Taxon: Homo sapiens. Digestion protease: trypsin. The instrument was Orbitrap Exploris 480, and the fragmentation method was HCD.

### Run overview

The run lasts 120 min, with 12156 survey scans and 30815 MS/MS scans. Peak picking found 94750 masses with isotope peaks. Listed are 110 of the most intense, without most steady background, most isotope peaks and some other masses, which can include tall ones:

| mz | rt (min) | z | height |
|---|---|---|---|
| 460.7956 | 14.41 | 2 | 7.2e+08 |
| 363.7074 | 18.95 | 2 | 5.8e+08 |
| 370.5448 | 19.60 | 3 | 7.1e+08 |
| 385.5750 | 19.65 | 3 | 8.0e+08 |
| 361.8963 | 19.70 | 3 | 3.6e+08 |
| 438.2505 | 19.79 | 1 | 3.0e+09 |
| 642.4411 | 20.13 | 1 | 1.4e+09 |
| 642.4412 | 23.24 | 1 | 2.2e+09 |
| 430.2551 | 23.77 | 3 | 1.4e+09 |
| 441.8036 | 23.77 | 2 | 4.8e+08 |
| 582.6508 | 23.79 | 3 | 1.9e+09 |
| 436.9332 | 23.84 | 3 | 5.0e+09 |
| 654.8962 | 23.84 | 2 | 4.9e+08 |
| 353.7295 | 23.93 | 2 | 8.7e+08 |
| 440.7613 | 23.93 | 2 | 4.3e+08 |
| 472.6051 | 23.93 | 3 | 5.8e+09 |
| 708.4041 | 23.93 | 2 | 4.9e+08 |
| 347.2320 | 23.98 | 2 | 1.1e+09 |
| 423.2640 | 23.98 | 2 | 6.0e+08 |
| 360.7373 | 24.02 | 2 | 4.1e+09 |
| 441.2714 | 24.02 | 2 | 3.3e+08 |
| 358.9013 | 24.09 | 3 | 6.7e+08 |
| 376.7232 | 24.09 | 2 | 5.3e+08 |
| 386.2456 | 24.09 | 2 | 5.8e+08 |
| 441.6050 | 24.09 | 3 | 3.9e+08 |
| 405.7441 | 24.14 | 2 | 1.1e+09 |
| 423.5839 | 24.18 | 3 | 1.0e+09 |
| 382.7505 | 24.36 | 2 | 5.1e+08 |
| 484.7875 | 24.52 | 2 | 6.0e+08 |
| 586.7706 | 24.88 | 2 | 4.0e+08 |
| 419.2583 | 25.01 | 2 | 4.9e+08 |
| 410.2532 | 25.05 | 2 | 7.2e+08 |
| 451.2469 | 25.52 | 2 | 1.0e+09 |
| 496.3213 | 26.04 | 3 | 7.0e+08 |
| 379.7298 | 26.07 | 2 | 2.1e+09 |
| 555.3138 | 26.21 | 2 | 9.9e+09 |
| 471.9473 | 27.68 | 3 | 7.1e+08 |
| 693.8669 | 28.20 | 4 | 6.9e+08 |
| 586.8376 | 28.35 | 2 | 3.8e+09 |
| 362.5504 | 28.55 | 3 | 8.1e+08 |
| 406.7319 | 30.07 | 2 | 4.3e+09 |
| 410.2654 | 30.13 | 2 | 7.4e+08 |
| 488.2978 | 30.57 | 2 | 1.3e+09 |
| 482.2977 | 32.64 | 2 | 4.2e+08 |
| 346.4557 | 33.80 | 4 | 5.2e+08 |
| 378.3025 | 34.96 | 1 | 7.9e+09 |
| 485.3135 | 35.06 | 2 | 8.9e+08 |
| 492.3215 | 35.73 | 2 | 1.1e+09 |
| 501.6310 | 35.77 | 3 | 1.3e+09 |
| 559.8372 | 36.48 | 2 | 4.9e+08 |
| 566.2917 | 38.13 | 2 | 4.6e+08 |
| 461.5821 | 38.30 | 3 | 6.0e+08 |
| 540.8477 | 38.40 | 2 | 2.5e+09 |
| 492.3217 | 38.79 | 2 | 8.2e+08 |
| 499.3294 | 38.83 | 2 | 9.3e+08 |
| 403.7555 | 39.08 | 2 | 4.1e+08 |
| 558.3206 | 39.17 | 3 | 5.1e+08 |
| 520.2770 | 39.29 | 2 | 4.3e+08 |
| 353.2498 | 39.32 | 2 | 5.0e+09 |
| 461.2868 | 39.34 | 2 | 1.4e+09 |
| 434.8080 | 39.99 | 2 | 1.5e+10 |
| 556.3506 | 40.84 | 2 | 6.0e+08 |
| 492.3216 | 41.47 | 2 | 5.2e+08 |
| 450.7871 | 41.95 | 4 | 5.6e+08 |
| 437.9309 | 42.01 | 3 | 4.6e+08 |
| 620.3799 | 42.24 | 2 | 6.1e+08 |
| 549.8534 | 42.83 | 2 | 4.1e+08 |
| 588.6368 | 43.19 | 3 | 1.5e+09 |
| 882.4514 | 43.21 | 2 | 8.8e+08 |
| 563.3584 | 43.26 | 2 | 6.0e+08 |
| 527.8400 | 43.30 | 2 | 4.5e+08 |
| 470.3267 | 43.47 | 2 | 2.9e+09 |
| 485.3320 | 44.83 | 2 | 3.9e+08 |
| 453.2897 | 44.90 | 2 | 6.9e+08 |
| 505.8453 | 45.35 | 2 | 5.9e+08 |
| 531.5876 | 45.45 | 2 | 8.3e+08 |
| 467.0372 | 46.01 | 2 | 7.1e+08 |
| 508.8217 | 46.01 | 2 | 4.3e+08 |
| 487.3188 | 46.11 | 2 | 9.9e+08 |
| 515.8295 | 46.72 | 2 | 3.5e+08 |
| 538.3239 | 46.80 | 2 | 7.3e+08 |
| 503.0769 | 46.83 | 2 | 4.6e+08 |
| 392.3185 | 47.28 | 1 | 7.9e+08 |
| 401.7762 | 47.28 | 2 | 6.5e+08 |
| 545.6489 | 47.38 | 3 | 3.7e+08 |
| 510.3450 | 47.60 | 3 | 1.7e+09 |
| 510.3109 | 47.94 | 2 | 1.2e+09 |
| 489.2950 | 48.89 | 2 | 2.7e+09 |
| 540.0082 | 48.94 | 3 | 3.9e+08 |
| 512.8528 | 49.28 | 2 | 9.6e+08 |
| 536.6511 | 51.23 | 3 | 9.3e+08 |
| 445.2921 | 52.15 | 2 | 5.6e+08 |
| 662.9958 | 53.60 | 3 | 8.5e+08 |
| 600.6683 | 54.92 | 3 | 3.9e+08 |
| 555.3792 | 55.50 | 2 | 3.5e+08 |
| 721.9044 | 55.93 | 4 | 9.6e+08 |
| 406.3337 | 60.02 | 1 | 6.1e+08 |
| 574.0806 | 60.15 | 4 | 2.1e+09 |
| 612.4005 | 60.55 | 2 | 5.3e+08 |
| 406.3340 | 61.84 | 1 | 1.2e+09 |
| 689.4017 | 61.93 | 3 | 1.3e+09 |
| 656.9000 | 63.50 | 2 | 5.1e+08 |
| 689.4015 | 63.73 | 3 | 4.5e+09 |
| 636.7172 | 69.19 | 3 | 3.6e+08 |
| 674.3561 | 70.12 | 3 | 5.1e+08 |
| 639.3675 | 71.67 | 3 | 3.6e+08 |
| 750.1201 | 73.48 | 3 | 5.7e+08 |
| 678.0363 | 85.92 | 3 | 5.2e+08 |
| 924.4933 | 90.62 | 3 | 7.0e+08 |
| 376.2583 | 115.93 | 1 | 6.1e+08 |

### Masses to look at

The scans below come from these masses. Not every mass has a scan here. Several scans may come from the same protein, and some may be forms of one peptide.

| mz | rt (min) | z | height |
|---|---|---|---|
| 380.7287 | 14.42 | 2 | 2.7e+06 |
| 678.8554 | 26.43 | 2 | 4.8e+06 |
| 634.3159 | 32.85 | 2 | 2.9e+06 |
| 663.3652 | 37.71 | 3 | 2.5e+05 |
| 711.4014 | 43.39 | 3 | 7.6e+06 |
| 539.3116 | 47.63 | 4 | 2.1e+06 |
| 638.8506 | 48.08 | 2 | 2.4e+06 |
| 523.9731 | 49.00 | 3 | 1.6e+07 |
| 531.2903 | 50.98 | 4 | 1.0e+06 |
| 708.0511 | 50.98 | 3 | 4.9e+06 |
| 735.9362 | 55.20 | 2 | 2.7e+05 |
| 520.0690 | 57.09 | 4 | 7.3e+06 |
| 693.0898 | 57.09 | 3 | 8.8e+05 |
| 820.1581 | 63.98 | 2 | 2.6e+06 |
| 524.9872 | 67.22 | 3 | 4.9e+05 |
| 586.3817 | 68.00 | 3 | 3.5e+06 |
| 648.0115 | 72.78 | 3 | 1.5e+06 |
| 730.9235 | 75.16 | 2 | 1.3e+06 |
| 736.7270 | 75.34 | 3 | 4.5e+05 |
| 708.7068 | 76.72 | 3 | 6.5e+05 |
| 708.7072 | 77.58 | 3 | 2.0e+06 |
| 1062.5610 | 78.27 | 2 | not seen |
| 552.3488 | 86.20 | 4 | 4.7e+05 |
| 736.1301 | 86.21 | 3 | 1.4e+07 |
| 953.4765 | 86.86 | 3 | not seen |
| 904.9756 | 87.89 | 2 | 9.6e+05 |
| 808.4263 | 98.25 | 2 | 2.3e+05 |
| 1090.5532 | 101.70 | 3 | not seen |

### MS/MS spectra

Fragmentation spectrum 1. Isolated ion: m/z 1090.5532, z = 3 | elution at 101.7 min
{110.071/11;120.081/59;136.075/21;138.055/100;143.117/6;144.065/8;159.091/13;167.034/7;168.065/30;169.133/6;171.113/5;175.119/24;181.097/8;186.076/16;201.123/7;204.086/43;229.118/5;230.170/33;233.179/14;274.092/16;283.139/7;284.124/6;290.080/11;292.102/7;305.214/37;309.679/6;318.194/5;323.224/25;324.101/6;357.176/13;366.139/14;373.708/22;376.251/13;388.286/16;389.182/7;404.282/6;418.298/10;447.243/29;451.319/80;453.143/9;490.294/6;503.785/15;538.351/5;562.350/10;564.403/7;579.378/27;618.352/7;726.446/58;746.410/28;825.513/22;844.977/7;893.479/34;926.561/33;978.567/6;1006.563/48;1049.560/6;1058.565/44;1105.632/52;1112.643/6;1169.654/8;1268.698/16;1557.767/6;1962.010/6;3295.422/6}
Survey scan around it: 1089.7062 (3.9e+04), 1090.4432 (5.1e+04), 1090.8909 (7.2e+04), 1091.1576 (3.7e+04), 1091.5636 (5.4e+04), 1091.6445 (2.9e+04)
Identified fragments: 451.319 -> y(1) | 120.081 -> Imm-F | 726.446 -> y(3) | 1105.632 -> b(7) | 1006.563 -> b(6) | 305.214 -> tag ion | 893.479 -> b(5) | 926.561 -> y(5) | 746.410 -> b(4) | 579.378 -> y(2) | 825.513 -> y(4) | 136.075 -> Imm-Y | 1268.698 -> b(8) | 376.251 -> b(1) | 159.091 -> Imm-W | 290.080 -> C(cam)E internal | 562.350 -> y(2)-NH3 | 453.143 -> YC(cam)E internal | 1169.654 -> y(7) | 201.123 -> TV internal | 618.352 -> b(3) | 324.101 -> YC(cam) internal | 1557.767 -> b(10) | 1112.643 -> y(6) | 978.567 -> a(6) | 490.294 -> b(2) | 229.118 -> ID internal
Peptide matches:
1. (tmtpro)-ANQQFLVYC(cam)EIDGSGNGWTVFQK(tmtpro), probability 99%

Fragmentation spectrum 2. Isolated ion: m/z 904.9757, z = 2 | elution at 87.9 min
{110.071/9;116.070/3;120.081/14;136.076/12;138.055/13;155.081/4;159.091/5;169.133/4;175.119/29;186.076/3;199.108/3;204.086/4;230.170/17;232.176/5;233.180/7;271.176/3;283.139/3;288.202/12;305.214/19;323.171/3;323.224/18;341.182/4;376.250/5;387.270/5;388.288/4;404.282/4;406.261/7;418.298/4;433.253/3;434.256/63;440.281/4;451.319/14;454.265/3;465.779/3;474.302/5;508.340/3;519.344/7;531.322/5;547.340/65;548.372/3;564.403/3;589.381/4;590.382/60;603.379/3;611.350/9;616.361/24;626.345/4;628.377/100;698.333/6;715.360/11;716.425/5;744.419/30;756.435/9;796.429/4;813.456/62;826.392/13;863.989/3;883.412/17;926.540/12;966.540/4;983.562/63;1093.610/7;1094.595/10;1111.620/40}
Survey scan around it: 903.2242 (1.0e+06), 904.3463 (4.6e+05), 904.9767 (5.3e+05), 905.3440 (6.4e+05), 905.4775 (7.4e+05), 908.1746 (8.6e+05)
Identified fragments: 628.377 -> y(6) | 547.340 -> b(2) | 983.562 -> y(10) | 434.256 -> b(1) | 813.456 -> y(8) | 1111.620 -> y(11) | 175.119 -> y(1) | 305.214 -> tag ion | 883.412 -> b(5) | 826.392 -> b(4) | 288.202 -> y(2) | 926.540 -> y(9) | 1094.595 -> y(11)-NH3 | 756.435 -> y(7) | 611.350 -> y(6)-NH3 | 406.261 -> a(1) | 1093.610 -> y(11)-H2O | 519.344 -> a(2) | 698.333 -> b(3) | 387.270 -> y(3) | 474.302 -> y(4) | 531.322 -> y(5) | 796.429 -> y(8)-NH3 | 341.182 -> PGSV internal | 966.540 -> y(10)-NH3 | 155.081 -> PG internal | 283.139 -> GQP internal | 271.176 -> y(2)-NH3 | 454.265 -> PGSVL internal
Peptide matches:
1. (tmtpro)-ELC(triox)QGLGQPGSVLR, probability 90%

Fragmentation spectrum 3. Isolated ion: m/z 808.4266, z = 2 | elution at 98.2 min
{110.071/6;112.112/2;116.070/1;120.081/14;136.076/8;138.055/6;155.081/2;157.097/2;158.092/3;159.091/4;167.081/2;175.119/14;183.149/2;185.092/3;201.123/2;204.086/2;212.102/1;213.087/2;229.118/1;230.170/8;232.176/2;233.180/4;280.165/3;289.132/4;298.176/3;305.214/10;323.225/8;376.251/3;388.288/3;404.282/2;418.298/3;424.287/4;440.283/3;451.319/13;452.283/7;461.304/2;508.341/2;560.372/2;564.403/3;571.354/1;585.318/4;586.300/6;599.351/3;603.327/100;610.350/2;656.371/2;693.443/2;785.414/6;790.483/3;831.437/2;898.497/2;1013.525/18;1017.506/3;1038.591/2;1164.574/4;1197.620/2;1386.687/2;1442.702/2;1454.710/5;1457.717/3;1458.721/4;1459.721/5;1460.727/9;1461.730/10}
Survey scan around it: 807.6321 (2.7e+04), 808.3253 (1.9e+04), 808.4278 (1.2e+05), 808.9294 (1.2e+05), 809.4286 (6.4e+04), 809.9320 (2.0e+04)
Identified fragments: 603.327 -> y(5) | 1013.525 -> b(6) | 175.119 -> y(1) | 120.081 -> Imm-F | 305.214 -> tag ion | 452.283 -> b(1) | 785.414 -> b(4) | 586.300 -> y(5)-NH3 | 585.318 -> y(5)-H2O | 1164.574 -> y(10) | 424.287 -> a(1) | 289.132 -> y(2)-NH3 | 1017.506 -> y(9) | 599.351 -> b(2) | 185.092 -> PS internal | 298.176 -> PSL internal | 280.165 -> PSL-H2O internal | 158.092 -> y(1)-NH3 | 898.497 -> b(5) | 157.097 -> PS-CO internal | 167.081 -> PS-H2O internal | 201.123 -> SL internal | 1197.620 -> b(8) | 656.371 -> b(3) | 831.437 -> y(7) | 213.087 -> DP internal | 571.354 -> a(2) | 229.118 -> ID internal
Peptide matches:
1. (tmtpro)-FFGEIDPSLMR, probability 99%

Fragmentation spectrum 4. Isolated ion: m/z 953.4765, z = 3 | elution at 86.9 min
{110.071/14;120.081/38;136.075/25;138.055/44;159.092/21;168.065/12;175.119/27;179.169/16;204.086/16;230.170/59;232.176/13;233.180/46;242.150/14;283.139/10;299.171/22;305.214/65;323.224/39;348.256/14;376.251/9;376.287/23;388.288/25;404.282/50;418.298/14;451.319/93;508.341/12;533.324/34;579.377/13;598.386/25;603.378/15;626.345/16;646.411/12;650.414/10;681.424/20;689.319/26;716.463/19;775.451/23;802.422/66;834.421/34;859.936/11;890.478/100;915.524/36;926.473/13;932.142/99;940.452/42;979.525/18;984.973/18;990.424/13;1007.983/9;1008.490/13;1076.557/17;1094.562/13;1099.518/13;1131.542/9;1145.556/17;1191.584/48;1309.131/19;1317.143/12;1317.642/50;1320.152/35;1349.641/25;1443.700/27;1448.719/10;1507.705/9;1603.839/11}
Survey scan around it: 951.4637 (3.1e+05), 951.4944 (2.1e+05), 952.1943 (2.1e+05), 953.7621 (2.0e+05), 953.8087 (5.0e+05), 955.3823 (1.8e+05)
Identified fragments: 890.478 -> b(5) | 932.142 -> precursor-CH4SO+++ | 451.319 -> y(1) | 802.422 -> y(12)-CH4SO++ | 305.214 -> tag ion | 404.282 -> b(1) | 1191.584 -> b(7) | 940.452 -> b(14)++ | 120.081 -> Imm-F | 915.524 -> y(5)-CH4SO | 533.324 -> b(2) | 834.421 -> y(12)++ | 136.075 -> Imm-Y | 598.386 -> y(2) | 775.451 -> b(4) | 376.287 -> a(1) | 159.092 -> Imm-W | 681.424 -> y(3)-CH4SO | 979.525 -> y(5) | 984.973 -> y(14)++ | 1076.557 -> b(6) | 646.411 -> b(3) | 1603.839 -> y(12)-CH4SO
Peptide matches:
1. (tmtpro)-VELEDWN(deam)GRTSTADYAM(ox)FK(tmtpro), probability 99%

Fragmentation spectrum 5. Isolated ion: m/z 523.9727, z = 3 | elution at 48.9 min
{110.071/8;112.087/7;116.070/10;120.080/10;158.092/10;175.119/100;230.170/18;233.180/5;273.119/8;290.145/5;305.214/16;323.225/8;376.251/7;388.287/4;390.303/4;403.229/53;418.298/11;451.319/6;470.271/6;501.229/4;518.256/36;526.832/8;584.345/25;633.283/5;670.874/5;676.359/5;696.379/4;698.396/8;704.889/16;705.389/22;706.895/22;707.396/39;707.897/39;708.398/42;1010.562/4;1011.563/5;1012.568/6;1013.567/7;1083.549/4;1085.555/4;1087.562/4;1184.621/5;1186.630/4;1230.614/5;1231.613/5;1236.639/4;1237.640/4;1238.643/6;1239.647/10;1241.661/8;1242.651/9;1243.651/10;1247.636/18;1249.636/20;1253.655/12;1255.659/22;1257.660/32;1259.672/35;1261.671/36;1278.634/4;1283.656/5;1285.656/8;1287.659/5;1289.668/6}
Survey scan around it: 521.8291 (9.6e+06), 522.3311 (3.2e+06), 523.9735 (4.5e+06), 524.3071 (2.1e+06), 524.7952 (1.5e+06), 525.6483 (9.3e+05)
Identified fragments: 175.119 -> y(1) | 403.229 -> y(3) | 518.256 -> y(4) | 584.345 -> b(5)++ | 305.214 -> tag ion | 418.298 -> b(1) | 158.092 -> y(1)-NH3 | 273.119 -> y(2)-NH3 | 698.396 -> b(7)++ | 526.832 -> b(4)++ | 112.087 -> Imm-R-NH3 | 290.145 -> y(2) | 633.283 -> y(5) | 390.303 -> a(1) | 501.229 -> y(4)-NH3
Peptide matches:
1. (tmtpro)-LSK(tmtpro)DDIDR, probability 99%

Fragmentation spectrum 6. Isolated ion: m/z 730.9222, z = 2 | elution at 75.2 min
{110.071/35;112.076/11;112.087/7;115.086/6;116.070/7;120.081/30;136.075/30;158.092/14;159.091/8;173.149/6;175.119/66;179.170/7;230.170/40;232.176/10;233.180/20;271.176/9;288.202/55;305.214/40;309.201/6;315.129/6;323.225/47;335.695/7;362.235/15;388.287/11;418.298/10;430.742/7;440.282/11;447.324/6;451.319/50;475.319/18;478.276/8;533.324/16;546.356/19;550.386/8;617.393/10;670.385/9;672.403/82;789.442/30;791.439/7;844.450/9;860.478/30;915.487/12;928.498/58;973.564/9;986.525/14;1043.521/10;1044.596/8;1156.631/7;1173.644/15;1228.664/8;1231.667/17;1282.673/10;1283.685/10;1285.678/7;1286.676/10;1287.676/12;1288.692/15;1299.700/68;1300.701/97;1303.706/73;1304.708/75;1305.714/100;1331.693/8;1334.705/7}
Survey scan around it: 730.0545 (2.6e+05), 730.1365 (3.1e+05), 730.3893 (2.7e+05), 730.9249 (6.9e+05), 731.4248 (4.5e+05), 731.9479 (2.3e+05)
Identified fragments: 672.403 -> y(6) | 175.119 -> y(1) | 288.202 -> y(2) | 305.214 -> tag ion | 860.478 -> b(7) | 789.442 -> b(6) | 546.356 -> b(3) | 475.319 -> b(2) | 1173.644 -> b(10) | 362.235 -> b(1) | 158.092 -> y(1)-NH3 | 986.525 -> y(10) | 915.487 -> y(9) | 617.393 -> b(4) | 271.176 -> y(2)-NH3 | 844.450 -> y(8) | 973.564 -> b(8) | 1044.596 -> b(9) | 112.087 -> Imm-R-NH3 | 447.324 -> a(2) | 315.129 -> AAGD internal
Peptide matches:
1. (tmtpro)-GLAAGDAIAEIR, probability 99%

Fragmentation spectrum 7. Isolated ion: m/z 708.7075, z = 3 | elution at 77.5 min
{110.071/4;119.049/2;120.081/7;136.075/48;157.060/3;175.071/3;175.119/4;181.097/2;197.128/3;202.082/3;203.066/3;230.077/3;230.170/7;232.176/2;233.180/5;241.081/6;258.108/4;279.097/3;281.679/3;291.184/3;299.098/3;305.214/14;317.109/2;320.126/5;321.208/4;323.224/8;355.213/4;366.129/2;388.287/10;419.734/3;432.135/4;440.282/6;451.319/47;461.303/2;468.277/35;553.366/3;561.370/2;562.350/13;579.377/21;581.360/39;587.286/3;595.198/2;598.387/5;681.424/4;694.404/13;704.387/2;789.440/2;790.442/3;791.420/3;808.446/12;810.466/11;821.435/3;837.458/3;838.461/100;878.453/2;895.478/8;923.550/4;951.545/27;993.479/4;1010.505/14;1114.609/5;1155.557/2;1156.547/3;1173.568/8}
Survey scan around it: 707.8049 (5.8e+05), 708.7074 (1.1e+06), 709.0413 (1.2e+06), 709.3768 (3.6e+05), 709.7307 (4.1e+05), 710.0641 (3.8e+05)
Identified fragments: 838.461 -> b(4) | 136.075 -> Imm-Y | 451.319 -> y(1) | 581.360 -> b(2) | 468.277 -> b(1) | 951.545 -> b(5) | 579.377 -> y(2) | 305.214 -> tag ion | 1010.505 -> y(6) | 562.350 -> y(2)-NH3 | 694.404 -> y(3) | 808.446 -> y(4) | 810.466 -> a(4) | 1173.568 -> y(7) | 895.478 -> y(5) | 440.282 -> a(1) | 1114.609 -> b(6) | 258.108 -> QE internal | 923.550 -> a(5) | 993.479 -> y(6)-NH3 | 681.424 -> a(3) | 432.135 -> N(deam)SNN(deam) internal | 175.071 -> N(deam)S-CO internal | 553.366 -> a(2) | 230.077 -> NN(deam) internal | 202.082 -> SN internal | 279.097 -> YN(deam) internal | 587.286 -> y(7)++ | 203.066 -> N(deam)S internal | 791.420 -> y(4)-NH3 | 299.098 -> N(deam)SN-H2O internal | 821.435 -> b(4)-NH3 | 1156.547 -> y(7)-NH3 | 281.679 -> y(2)-NH3++ | 317.109 -> N(deam)SN internal | 878.453 -> y(5)-NH3 | 366.129 -> YN(deam)S internal | 1155.557 -> y(7)-H2O | 561.370 -> y(2)-H2O
Peptide matches:
1. (tmtpro)-YLQEIYN(deam)SNN(deam)QK(tmtpro), probability 98%

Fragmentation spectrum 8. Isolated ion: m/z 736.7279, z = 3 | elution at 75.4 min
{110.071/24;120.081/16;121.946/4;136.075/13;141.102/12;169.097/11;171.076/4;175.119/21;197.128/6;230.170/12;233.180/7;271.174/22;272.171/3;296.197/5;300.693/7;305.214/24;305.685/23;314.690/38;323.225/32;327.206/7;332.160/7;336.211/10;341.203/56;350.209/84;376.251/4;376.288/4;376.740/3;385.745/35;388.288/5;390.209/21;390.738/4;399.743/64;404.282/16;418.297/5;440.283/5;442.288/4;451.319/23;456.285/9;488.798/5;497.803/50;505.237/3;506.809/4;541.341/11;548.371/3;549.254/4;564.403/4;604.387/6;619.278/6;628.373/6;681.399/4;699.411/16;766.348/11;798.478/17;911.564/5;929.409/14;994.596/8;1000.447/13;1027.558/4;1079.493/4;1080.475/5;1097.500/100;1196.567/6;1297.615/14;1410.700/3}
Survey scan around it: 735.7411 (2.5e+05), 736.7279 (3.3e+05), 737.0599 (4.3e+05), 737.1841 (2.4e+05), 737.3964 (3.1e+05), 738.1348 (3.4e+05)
Identified fragments: 1097.500 -> y(9) | 350.209 -> b(4)++ | 399.743 -> b(5)++ | 341.203 -> b(4)-H2O++ | 497.803 -> b(7)-H2O++ | 314.690 -> b(3)++ | 110.071 -> Imm-H | 305.214 -> tag ion | 305.685 -> b(3)-H2O++ | 271.174 -> b(2)++ | 175.119 -> y(1) | 390.209 -> y(3) | 798.478 -> b(5) | 699.411 -> b(4) | 120.081 -> Imm-F | 404.282 -> b(1) | 929.409 -> y(7) | 1297.615 -> y(11) | 136.075 -> Imm-Y | 1000.447 -> y(8) | 141.102 -> PA-CO internal | 766.348 -> y(6) | 169.097 -> PA internal | 541.341 -> b(2) | 456.285 -> b(6)++ | 994.596 -> b(7)-H2O | 332.160 -> PAY internal | 197.128 -> VP internal | 628.373 -> b(3) | 1196.567 -> y(10) | 619.278 -> y(5) | 1080.475 -> y(9)-NH3 | 911.564 -> b(6) | 1079.493 -> y(9)-H2O | 376.288 -> a(1) | 506.809 -> b(7)++ | 681.399 -> b(4)-H2O | 390.738 -> b(5)-H2O++ | 549.254 -> y(9)++ | 505.237 -> y(4) | 1410.700 -> y(12)
Peptide matches:
1. (tmtpro)-VHSAVITVPAYFNDSQR, probability 99%

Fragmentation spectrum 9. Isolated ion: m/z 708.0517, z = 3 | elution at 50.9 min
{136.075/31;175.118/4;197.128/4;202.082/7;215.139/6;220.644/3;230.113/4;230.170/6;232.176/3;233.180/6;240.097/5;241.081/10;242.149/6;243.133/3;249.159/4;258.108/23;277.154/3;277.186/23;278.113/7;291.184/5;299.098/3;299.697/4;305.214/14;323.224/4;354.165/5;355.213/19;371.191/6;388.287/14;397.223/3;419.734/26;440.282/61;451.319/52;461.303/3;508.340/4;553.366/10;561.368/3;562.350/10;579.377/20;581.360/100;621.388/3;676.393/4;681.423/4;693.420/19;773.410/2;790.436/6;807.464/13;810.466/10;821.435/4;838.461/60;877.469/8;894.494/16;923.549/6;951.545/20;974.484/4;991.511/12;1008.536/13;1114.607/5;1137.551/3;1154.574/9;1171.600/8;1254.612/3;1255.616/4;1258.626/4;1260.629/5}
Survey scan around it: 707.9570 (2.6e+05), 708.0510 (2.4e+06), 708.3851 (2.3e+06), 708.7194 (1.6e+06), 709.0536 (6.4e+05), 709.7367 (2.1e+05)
Relative to scan 7, this peptide measures about 1.97 Da lighter. The peaks in common include scan 7's b(2), b(4), b(5), b(6), y(1) and y(2). Moved by the same mass: that scan's y(6) to 1008.536, y(7) to 1171.600.
Identified fragments: 581.360 -> b(2) | 440.282 -> a(1) | 838.461 -> b(4) | 451.319 -> y(1) | 136.075 -> Imm-Y | 258.108 -> QE internal | 951.545 -> b(5) | 579.377 -> y(2) | 693.420 -> y(3) | 894.494 -> y(5) | 305.214 -> tag ion | 807.464 -> y(4) | 1008.536 -> y(6) | 991.511 -> y(6)-NH3 | 553.366 -> a(2) | 810.466 -> a(4) | 562.350 -> y(2)-NH3 | 1154.574 -> y(7)-NH3 | 1171.600 -> y(7) | 877.469 -> y(5)-NH3 | 202.082 -> NS internal | 278.113 -> YN internal | 923.549 -> a(5) | 371.191 -> LQE internal | 242.149 -> LQ internal | 790.436 -> y(4)-NH3 | 215.139 -> EI-CO internal | 1114.607 -> b(6) | 240.097 -> QE-H2O internal | 676.393 -> y(3)-NH3 | 249.159 -> IY-CO internal | 230.113 -> QE-CO internal | 821.435 -> b(4)-NH3 | 681.423 -> a(3) | 561.368 -> y(2)-H2O | 243.133 -> EI internal | 277.154 -> IY internal
Peptide matches:
1. (tmtpro)-YLQEIYNSNNQK(tmtpro), probability 99%

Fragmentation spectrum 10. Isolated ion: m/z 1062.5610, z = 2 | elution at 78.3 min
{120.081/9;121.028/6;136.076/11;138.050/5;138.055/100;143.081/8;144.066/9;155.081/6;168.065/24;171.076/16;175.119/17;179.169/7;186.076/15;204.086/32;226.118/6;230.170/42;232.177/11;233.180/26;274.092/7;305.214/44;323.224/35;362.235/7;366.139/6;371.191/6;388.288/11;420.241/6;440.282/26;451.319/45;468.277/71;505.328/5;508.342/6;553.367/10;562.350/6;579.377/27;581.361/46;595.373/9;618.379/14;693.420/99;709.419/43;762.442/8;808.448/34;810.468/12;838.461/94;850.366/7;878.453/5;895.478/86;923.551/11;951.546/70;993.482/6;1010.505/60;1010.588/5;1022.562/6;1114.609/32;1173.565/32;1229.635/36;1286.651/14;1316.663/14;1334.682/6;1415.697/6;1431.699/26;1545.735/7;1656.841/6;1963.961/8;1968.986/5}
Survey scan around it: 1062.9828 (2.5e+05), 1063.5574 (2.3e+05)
Same neutral mass as scan 7, at another charge. A modification may sit on another residue here, which would move the fragments between the two sites. The peaks in common include that scan's b(5), b(6), y(1), y(2), y(4), y(5), y(6) and y(7).
Identified fragments: 693.420 -> y(3) | 838.461 -> b(4) | 895.478 -> y(5) | 468.277 -> b(1) | 951.546 -> b(5) | 1010.505 -> y(6) | 581.361 -> b(2) | 451.319 -> y(1) | 305.214 -> tag ion | 709.419 -> b(3) | 1229.635 -> b(7) | 808.448 -> y(4) | 1173.565 -> y(7) | 1114.609 -> b(6) | 579.377 -> y(2) | 1431.699 -> b(9) | 440.282 -> a(1) | 1316.663 -> b(8) | 1286.651 -> y(8) | 810.468 -> a(4) | 923.551 -> a(5) | 136.076 -> Imm-Y | 553.367 -> a(2) | 1545.735 -> b(10) | 562.350 -> y(2)-NH3 | 1656.841 -> y(11) | 371.191 -> LQE internal | 1415.697 -> y(9) | 993.482 -> y(6)-NH3 | 878.453 -> y(5)-NH3
Peptide matches:
1. (tmtpro)-YLQEIYN(deam)SN(deam)NQK(tmtpro), probability 99%

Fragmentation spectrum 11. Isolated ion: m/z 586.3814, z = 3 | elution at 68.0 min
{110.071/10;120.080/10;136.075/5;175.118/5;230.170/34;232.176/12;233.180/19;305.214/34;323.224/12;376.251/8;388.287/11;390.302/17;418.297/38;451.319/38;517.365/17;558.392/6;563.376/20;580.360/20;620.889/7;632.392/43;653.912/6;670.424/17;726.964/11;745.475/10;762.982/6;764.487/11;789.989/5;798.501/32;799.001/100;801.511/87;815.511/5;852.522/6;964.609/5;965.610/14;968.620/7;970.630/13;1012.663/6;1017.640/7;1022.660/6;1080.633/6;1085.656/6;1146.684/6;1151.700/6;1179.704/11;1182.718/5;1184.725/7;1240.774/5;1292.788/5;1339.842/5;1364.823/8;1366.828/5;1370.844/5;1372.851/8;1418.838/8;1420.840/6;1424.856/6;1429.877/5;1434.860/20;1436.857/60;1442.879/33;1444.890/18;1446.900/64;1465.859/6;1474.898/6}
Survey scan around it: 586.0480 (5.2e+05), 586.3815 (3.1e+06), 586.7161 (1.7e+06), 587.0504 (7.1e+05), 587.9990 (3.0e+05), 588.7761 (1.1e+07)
Identified fragments: 632.392 -> b(3) | 418.297 -> b(1) | 451.319 -> y(1) | 305.214 -> tag ion | 563.376 -> y(4)++ | 580.360 -> y(2) | 517.365 -> b(2) | 390.302 -> a(1) | 670.424 -> y(6)++ | 745.475 -> b(4) | 620.889 -> y(5)++ | 653.912 -> b(6)++ | 1012.663 -> y(3) | 1240.774 -> y(5) | 1339.842 -> y(6)
Peptide matches:
1. (tmtpro)-IVN(deam)LK(tmtpro)EK(tmtpro), probability 99%

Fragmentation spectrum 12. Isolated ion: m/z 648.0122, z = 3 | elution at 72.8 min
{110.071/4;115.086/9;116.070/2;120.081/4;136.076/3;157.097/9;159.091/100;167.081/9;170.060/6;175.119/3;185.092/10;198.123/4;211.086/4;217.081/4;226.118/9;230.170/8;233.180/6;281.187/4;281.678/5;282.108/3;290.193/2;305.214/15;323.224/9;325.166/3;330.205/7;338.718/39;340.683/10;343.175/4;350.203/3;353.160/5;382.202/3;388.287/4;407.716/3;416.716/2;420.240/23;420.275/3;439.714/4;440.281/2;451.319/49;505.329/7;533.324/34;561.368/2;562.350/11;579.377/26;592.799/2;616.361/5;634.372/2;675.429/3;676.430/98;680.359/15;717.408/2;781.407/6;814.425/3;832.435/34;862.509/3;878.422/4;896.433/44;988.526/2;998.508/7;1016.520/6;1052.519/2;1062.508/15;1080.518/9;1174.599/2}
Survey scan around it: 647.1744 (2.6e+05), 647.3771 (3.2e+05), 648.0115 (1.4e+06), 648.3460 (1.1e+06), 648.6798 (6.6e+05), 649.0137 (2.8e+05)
Identified fragments: 159.091 -> Imm-W | 676.430 -> y(3) | 451.319 -> y(1) | 896.433 -> b(5) | 338.718 -> y(3)++ | 832.435 -> b(5)-CH4SO | 533.324 -> b(2) | 579.377 -> y(2) | 420.240 -> b(1) | 305.214 -> tag ion | 680.359 -> b(3) | 1062.508 -> b(7)-H2O | 562.350 -> y(2)-NH3 | 185.092 -> PS internal | 157.097 -> PS-CO internal | 1080.518 -> b(7) | 226.118 -> PQ internal | 167.081 -> PS-H2O internal | 505.329 -> a(2) | 330.205 -> y(3)-NH3++ | 1016.520 -> b(7)-CH4SO | 781.407 -> b(4) | 616.361 -> b(3)-CH4SO | 281.678 -> y(2)-NH3++ | 878.422 -> b(5)-H2O | 217.081 -> TD internal | 198.123 -> PQ-CO internal | 862.509 -> y(4) | 1052.519 -> a(7) | 561.368 -> y(2)-H2O | 290.193 -> y(2)++ | 717.408 -> b(4)-CH4SO
Peptide matches:
1. (tmtpro)-DIM(ox)TDPSWPQK(tmtpro), probability 99%

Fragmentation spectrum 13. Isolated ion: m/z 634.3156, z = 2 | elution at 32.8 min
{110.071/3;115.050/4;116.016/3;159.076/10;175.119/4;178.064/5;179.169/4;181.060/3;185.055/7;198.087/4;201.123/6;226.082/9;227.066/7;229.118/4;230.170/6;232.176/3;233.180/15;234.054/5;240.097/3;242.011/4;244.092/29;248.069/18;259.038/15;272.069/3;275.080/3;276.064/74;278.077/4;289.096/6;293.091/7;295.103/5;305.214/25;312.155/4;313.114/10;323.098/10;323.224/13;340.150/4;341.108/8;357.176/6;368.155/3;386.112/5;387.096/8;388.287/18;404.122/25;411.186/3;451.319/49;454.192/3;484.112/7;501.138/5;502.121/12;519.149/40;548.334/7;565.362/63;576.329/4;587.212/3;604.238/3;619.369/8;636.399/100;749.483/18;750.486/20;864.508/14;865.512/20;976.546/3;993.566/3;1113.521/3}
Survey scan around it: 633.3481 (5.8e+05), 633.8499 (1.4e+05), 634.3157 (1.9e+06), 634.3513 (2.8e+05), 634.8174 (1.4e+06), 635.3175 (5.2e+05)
Identified fragments: 636.399 -> y(3) | 276.064 -> b(2) | 565.362 -> y(2) | 451.319 -> y(1) | 519.149 -> b(4) | 244.092 -> QD internal | 305.214 -> tag ion | 404.122 -> b(3) | 749.483 -> y(4) | 248.069 -> a(2) | 864.508 -> y(5) | 502.121 -> b(4)-NH3 | 619.369 -> y(3)-NH3 | 387.096 -> b(3)-NH3 | 548.334 -> y(2)-NH3 | 289.096 -> C(cam)Q internal | 201.123 -> DI-CO internal | 357.176 -> QDI internal | 501.138 -> b(4)-H2O | 386.112 -> b(3)-H2O | 229.118 -> DI internal
Peptide matches:
1. DC(cam)QDIANK(tmtpro), probability 99%

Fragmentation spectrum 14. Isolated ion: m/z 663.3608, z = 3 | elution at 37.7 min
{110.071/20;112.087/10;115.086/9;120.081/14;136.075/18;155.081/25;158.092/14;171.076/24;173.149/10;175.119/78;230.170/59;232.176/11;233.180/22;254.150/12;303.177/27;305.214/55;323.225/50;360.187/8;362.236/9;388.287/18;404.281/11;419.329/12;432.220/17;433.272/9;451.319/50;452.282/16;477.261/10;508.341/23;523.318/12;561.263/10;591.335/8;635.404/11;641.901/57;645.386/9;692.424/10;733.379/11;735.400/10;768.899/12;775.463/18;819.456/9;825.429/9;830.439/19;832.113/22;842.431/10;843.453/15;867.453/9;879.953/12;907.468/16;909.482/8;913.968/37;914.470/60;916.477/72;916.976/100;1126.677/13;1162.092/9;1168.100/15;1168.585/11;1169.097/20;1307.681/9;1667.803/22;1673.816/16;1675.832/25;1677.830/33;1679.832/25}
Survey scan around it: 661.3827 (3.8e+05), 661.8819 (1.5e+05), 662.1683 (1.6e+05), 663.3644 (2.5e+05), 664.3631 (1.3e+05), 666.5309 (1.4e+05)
Identified fragments: 175.119 -> y(1) | 305.214 -> tag ion | 303.177 -> y(2) | 432.220 -> y(3) | 452.282 -> b(1) | 843.453 -> b(10)++ | 120.081 -> Imm-F | 158.092 -> y(1)-NH3 | 523.318 -> b(2) | 768.899 -> y(11)++ | 733.379 -> y(10)++ | 561.263 -> y(4) | 112.087 -> Imm-R-NH3 | 867.453 -> b(6) | 1307.681 -> y(8)
Peptide matches:
1. (tmtpro)-FAGTGEQK(tmtpro)EEQR, probability 99%

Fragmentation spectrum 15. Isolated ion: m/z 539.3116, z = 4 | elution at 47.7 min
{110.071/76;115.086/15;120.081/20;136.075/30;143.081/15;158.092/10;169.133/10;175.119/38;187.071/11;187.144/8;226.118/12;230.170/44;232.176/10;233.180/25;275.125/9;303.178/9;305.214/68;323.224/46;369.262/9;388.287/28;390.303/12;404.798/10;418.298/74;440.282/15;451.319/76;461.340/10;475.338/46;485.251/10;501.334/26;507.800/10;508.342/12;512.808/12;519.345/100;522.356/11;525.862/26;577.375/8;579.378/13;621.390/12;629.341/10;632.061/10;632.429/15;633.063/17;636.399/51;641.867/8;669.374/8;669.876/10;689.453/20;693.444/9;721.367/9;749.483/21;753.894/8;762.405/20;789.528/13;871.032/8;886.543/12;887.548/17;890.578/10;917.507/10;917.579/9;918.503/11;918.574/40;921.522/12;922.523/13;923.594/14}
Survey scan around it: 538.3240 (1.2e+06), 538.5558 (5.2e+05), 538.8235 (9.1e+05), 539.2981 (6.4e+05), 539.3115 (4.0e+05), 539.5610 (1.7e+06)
Identified fragments: 519.345 -> b(2) | 451.319 -> y(1) | 110.071 -> Imm-H | 418.298 -> b(1) | 305.214 -> tag ion | 636.399 -> y(4) | 501.334 -> b(2)-H2O | 749.483 -> y(5) | 689.453 -> b(4) | 632.429 -> b(3) | 579.378 -> y(3) | 886.543 -> y(6) | 390.303 -> a(1) | 522.356 -> y(2)
Peptide matches:
1. (tmtpro)-LTIGEGQQHHLGGAK(tmtpro), probability 99%

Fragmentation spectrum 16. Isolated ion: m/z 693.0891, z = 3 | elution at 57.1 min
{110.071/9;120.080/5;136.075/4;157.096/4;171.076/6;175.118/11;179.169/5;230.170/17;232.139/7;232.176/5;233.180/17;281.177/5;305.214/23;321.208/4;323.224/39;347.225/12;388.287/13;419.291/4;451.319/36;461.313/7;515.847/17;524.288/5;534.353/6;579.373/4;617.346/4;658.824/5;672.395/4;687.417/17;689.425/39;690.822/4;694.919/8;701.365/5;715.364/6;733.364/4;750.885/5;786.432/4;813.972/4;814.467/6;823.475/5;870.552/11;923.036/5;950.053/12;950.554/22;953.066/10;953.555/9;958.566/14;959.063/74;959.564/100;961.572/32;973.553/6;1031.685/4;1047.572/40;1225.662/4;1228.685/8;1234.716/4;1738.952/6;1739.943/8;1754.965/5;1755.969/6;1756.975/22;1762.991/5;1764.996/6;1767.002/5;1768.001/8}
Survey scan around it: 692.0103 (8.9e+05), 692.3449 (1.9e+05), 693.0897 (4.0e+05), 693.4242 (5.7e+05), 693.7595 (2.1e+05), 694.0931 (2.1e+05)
Identified fragments: 1047.572 -> b(7) | 689.425 -> b(3) | 451.319 -> y(1) | 305.214 -> tag ion | 687.417 -> precursor-NH3+++ | 515.847 -> y(3)++ | 694.919 -> y(7)++ | 461.313 -> b(1) | 814.467 -> b(9)++ isotope | 120.080 -> Imm-F | 524.288 -> b(7)++ | 672.395 -> b(3)-NH3 | 813.972 -> b(9)++
Peptide matches:
1. (tmtpro)-RLDGSVDFK(tmtpro)K(tmtpro), probability 90%

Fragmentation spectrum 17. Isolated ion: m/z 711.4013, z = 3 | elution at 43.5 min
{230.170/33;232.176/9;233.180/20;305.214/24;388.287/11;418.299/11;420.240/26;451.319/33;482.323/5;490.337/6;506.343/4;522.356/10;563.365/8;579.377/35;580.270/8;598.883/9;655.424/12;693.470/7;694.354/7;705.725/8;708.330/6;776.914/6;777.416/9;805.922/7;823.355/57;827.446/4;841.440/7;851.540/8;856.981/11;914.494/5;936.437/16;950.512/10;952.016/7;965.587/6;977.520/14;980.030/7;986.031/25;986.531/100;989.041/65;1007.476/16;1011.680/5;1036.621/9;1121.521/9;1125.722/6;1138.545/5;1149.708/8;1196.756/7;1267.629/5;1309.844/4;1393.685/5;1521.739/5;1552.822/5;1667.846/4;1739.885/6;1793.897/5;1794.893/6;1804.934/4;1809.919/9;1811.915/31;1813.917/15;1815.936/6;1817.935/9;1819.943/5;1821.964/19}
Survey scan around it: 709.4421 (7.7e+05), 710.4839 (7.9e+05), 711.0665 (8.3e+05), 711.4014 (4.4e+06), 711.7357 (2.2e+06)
Identified fragments: 823.355 -> b(4) | 579.377 -> y(3) | 451.319 -> y(1) | 420.240 -> b(1) | 305.214 -> tag ion | 1007.476 -> b(6) | 936.437 -> b(5) | 655.424 -> y(7)++ | 856.981 -> y(10)++ | 522.356 -> y(2) | 777.416 -> b(8)++ | 1121.521 -> b(7) | 598.883 -> y(6)++ | 705.725 -> precursor-NH3+++ | 563.365 -> y(5)++ | 580.270 -> b(2) | 1196.756 -> y(6) | 805.922 -> b(9)++ | 841.440 -> b(10)++ | 1125.722 -> y(5) | 708.330 -> b(3) | 1011.680 -> y(4) | 1309.844 -> y(7) | 506.343 -> y(4)++
Peptide matches:
1. (tmtpro)-DC(cam)QDIANK(tmtpro)GAK(tmtpro), probability 99%

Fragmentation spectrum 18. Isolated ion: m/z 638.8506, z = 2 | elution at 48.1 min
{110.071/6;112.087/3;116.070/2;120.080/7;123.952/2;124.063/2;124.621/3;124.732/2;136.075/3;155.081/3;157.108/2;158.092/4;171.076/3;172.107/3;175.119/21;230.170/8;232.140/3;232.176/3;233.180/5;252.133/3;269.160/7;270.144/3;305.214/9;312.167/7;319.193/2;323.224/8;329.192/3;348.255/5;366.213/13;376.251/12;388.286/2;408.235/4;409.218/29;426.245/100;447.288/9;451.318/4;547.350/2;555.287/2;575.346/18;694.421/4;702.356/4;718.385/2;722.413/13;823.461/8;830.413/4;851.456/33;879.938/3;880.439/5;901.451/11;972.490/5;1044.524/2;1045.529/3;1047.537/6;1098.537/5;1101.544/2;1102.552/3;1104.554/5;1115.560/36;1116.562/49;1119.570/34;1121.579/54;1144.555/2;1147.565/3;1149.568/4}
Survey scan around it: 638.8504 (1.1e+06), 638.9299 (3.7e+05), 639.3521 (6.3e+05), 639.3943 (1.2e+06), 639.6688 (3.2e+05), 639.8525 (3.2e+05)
Identified fragments: 426.245 -> y(4) | 851.456 -> b(5) | 409.218 -> y(4)-NH3 | 175.119 -> y(1) | 575.346 -> b(3) | 722.413 -> b(4) | 376.251 -> b(1) | 901.451 -> y(8) | 305.214 -> tag ion | 447.288 -> b(2) | 823.461 -> a(5) | 312.167 -> y(3)-NH3 | 120.080 -> Imm-F | 348.255 -> a(1) | 702.356 -> y(6) | 830.413 -> y(7) | 408.235 -> y(4)-H2O | 694.421 -> a(4) | 158.092 -> y(1)-NH3 | 329.192 -> y(3) | 112.087 -> Imm-R-NH3 | 155.081 -> PG internal | 232.140 -> y(2) | 252.133 -> PPG internal | 555.287 -> y(5) | 157.108 -> y(1)-H2O | 547.350 -> a(3)
Peptide matches:
1. (tmtpro)-AAQFEPPGR, probability 99%

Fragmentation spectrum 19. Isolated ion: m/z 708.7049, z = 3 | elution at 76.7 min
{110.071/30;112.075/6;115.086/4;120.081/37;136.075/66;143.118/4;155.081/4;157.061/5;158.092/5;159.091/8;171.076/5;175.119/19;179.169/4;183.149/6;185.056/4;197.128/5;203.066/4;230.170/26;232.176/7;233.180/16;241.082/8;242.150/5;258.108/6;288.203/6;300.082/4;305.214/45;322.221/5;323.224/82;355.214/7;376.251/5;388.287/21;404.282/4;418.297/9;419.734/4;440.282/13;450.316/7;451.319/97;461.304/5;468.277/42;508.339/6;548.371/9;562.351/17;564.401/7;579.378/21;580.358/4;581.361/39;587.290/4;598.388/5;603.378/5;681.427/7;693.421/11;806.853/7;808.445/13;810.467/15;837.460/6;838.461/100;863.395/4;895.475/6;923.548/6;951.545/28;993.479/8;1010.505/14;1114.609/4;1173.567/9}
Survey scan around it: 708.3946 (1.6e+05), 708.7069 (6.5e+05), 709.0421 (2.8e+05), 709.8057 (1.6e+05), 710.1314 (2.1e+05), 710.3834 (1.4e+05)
The same precursor as scan 7. A modification may sit on another residue here, which would move the fragments between the two sites. Shared peaks include scan 7's b(6), y(1), y(2), y(4), y(5), y(6), y(7) and y(7)++.
Identified fragments: 838.461 -> b(4) | 451.319 -> y(1) | 136.075 -> Imm-Y | 305.214 -> tag ion | 468.277 -> b(1) | 581.361 -> b(2) | 951.545 -> b(5) | 579.378 -> y(2) | 562.351 -> y(2)-NH3 | 810.467 -> a(4) | 1010.505 -> y(6) | 440.282 -> a(1) | 808.445 -> y(4) | 693.421 -> y(3) | 1173.567 -> y(7) | 993.479 -> y(6)-NH3 | 681.427 -> a(3) | 258.108 -> QE internal | 895.475 -> y(5) | 923.548 -> a(5) | 242.150 -> LQ internal | 1114.609 -> b(6) | 203.066 -> N(deam)S internal | 587.290 -> y(7)++ | 185.056 -> N(deam)S-H2O internal
Peptide matches:
1. (tmtpro)-YLQEIYN(deam)SN(deam)NQK(tmtpro), probability 95%

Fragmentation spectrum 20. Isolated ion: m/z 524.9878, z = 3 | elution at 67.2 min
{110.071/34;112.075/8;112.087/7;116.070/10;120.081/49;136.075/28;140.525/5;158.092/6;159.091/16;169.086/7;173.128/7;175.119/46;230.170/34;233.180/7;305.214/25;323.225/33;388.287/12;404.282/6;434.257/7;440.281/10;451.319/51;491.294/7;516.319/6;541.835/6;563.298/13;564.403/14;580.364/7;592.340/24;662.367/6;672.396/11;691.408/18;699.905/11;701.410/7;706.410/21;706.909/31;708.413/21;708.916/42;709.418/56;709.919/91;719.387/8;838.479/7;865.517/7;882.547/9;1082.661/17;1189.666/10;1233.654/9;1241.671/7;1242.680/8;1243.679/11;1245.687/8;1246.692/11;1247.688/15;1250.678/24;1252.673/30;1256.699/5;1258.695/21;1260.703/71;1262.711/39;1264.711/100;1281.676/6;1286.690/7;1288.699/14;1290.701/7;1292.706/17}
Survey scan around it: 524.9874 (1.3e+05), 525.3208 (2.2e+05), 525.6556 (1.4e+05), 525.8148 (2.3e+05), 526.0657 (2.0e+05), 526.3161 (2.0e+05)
Identified fragments: 120.081 -> Imm-F | 175.119 -> y(1) | 305.214 -> tag ion | 592.340 -> b(2) | 691.408 -> b(3) | 1082.661 -> y(6) | 159.091 -> Imm-W | 882.547 -> y(4) | 838.479 -> b(4) | 491.294 -> b(1) | 112.087 -> Imm-R-NH3 | 865.517 -> y(4)-NH3 | 541.835 -> y(6)++ | 158.092 -> y(1)-NH3
Peptide matches:
1. (tmtpro)-WTVFQK(tmtpro)R, probability 95%

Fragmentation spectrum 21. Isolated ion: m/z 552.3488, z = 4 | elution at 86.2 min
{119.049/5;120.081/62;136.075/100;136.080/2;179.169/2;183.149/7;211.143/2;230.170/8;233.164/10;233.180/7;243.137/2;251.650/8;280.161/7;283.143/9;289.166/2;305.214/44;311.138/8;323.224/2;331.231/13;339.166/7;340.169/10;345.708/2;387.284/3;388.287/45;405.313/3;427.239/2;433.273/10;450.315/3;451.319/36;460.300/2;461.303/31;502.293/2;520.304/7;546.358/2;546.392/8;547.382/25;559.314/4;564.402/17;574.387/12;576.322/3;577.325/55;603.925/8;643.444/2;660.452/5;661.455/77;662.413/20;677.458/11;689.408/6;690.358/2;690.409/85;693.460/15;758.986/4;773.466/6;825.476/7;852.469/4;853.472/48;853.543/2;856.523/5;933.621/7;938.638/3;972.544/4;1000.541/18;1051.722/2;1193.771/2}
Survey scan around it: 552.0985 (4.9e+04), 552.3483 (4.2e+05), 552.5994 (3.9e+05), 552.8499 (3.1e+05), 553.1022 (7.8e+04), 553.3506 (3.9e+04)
Identified fragments: 136.075 -> Imm-Y | 690.409 -> b(4) | 661.455 -> y(3) | 120.081 -> Imm-F | 577.325 -> b(3) | 853.472 -> b(5) | 305.214 -> tag ion | 451.319 -> y(1) | 547.382 -> y(4)++ | 662.413 -> a(4) | 1000.541 -> b(6) | 564.402 -> y(2) | 693.460 -> FIK(tmtpro) internal | 331.231 -> y(3)++ | 677.458 -> y(6)++ | 433.273 -> b(1) | 283.143 -> YF-CO internal | 546.392 -> y(2)-H2O | 603.925 -> y(5)++ | 311.138 -> YF internal | 825.476 -> a(5) | 183.149 -> PL-CO internal | 520.304 -> b(2) | 773.466 -> b(8)++ | 856.523 -> YFIK(tmtpro) internal | 972.544 -> a(6) | 758.986 -> y(7)++ | 559.314 -> b(3)-H2O | 211.143 -> PL internal | 502.293 -> b(2)-H2O | 643.444 -> y(3)-H2O
Peptide matches:
1. (tmtpro)-QSGLYFIK(tmtpro)PLK(tmtpro), probability 99%

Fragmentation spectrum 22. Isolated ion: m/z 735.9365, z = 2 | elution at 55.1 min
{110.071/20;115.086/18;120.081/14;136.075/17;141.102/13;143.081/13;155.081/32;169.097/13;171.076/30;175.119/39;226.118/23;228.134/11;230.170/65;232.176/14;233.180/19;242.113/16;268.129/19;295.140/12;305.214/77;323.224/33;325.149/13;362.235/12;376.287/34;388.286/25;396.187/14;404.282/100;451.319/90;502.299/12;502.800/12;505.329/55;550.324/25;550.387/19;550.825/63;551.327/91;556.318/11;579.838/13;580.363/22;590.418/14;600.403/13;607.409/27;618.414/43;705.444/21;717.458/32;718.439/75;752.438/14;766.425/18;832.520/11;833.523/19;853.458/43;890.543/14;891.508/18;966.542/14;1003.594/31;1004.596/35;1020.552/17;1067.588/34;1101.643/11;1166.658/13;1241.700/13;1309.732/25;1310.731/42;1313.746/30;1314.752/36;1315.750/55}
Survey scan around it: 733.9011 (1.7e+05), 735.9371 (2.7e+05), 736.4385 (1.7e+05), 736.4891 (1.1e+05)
Identified fragments: 404.282 -> b(1) | 451.319 -> y(1) | 305.214 -> tag ion | 505.329 -> b(2) | 853.458 -> y(5) | 618.414 -> b(3) | 376.287 -> a(1) | 1067.588 -> y(7) | 580.363 -> y(2) | 705.444 -> b(4) | 891.508 -> b(6) | 766.425 -> y(4) | 1020.552 -> b(7) | 966.542 -> y(6) | 590.418 -> a(3) | 600.403 -> b(3)-H2O
Peptide matches:
1. (tmtpro)-VTISGEEK(tmtpro), probability 99%

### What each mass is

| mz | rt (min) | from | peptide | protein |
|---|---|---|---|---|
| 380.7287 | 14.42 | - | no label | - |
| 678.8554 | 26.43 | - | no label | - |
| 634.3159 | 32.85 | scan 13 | DC(cam)QDIANK(tmtpro) | FGG |
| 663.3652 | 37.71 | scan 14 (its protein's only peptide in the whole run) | (tmtpro)-FAGTGEQK(tmtpro)EEQR | TATDN3 (rests on one peptide) |
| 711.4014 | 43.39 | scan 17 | (tmtpro)-DC(cam)QDIANK(tmtpro)GAK(tmtpro) | FGG |
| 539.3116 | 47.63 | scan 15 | (tmtpro)-LTIGEGQQHHLGGAK(tmtpro) | FGG |
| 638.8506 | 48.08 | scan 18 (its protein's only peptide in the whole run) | (tmtpro)-AAQFEPPGR | FCGR2A (or a close relative) (rests on one peptide) |
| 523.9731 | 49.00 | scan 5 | (tmtpro)-LSK(tmtpro)DDIDR | HSPA2 |
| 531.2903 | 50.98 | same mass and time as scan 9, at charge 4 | (tmtpro)-YLQEIYNSNNQK(tmtpro) | FGG |
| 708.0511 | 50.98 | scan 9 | (tmtpro)-YLQEIYNSNNQK(tmtpro) | FGG |
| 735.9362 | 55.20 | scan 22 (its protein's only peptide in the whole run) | (tmtpro)-VTISGEEK(tmtpro) | AMPD2 (rests on one peptide) |
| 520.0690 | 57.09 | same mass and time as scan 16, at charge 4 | (tmtpro)-RLDGSVDFK(tmtpro)K(tmtpro) | FGG |
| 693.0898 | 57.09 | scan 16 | (tmtpro)-RLDGSVDFK(tmtpro)K(tmtpro) | FGG |
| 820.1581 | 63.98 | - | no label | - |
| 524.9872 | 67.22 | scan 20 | (tmtpro)-WTVFQK(tmtpro)R | FGG (or a close relative) |
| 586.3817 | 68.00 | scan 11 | (tmtpro)-IVN(deam)LK(tmtpro)EK(tmtpro) | FGG |
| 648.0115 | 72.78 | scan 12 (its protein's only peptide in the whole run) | (tmtpro)-DIM(ox)TDPSWPQK(tmtpro) | COL15A1 (rests on one peptide) |
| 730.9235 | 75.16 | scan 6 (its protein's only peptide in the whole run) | (tmtpro)-GLAAGDAIAEIR | DUSP23 (rests on one peptide) |
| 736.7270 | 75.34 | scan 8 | (tmtpro)-VHSAVITVPAYFNDSQR | HSPA2 |
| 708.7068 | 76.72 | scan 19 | (tmtpro)-YLQEIYN(deam)SN(deam)NQK(tmtpro) | FGG |
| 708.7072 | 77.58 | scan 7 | (tmtpro)-YLQEIYN(deam)SNN(deam)QK(tmtpro) | FGG |
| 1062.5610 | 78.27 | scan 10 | (tmtpro)-YLQEIYN(deam)SN(deam)NQK(tmtpro) | FGG |
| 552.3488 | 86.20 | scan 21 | (tmtpro)-QSGLYFIK(tmtpro)PLK(tmtpro) | FGG |
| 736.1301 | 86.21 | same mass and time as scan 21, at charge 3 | (tmtpro)-QSGLYFIK(tmtpro)PLK(tmtpro) | FGG |
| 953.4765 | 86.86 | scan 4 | (tmtpro)-VELEDWN(deam)GRTSTADYAM(ox)FK(tmtpro) | FGG |
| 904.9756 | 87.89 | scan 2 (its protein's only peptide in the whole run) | (tmtpro)-ELC(triox)QGLGQPGSVLR | RNH1 (rests on one peptide) |
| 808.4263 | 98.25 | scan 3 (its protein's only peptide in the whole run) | (tmtpro)-FFGEIDPSLMR | CACNA2D1 (rests on one peptide) |
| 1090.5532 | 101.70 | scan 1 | (tmtpro)-ANQQFLVYC(cam)EIDGSGNGWTVFQK(tmtpro) | FGG |

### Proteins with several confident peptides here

- Scans 1, 4, 7, 9, 10, 11, 13, 15, 16, 17, 19, 20 and 21: 10 peptides of Fibrinogen gamma chain (FGG, P02679). These scans cover residues 135-153, 178-232, 274-292 and 418-432 of its 453 residues. 1 of the peptides could also come from a close relative.
- Scans 5 and 8: 2 peptides of Heat shock-related 70 kDa protein 2 (HSPA2, P54652). These scans cover residues 140-156 and 513-520 of its 639 residues.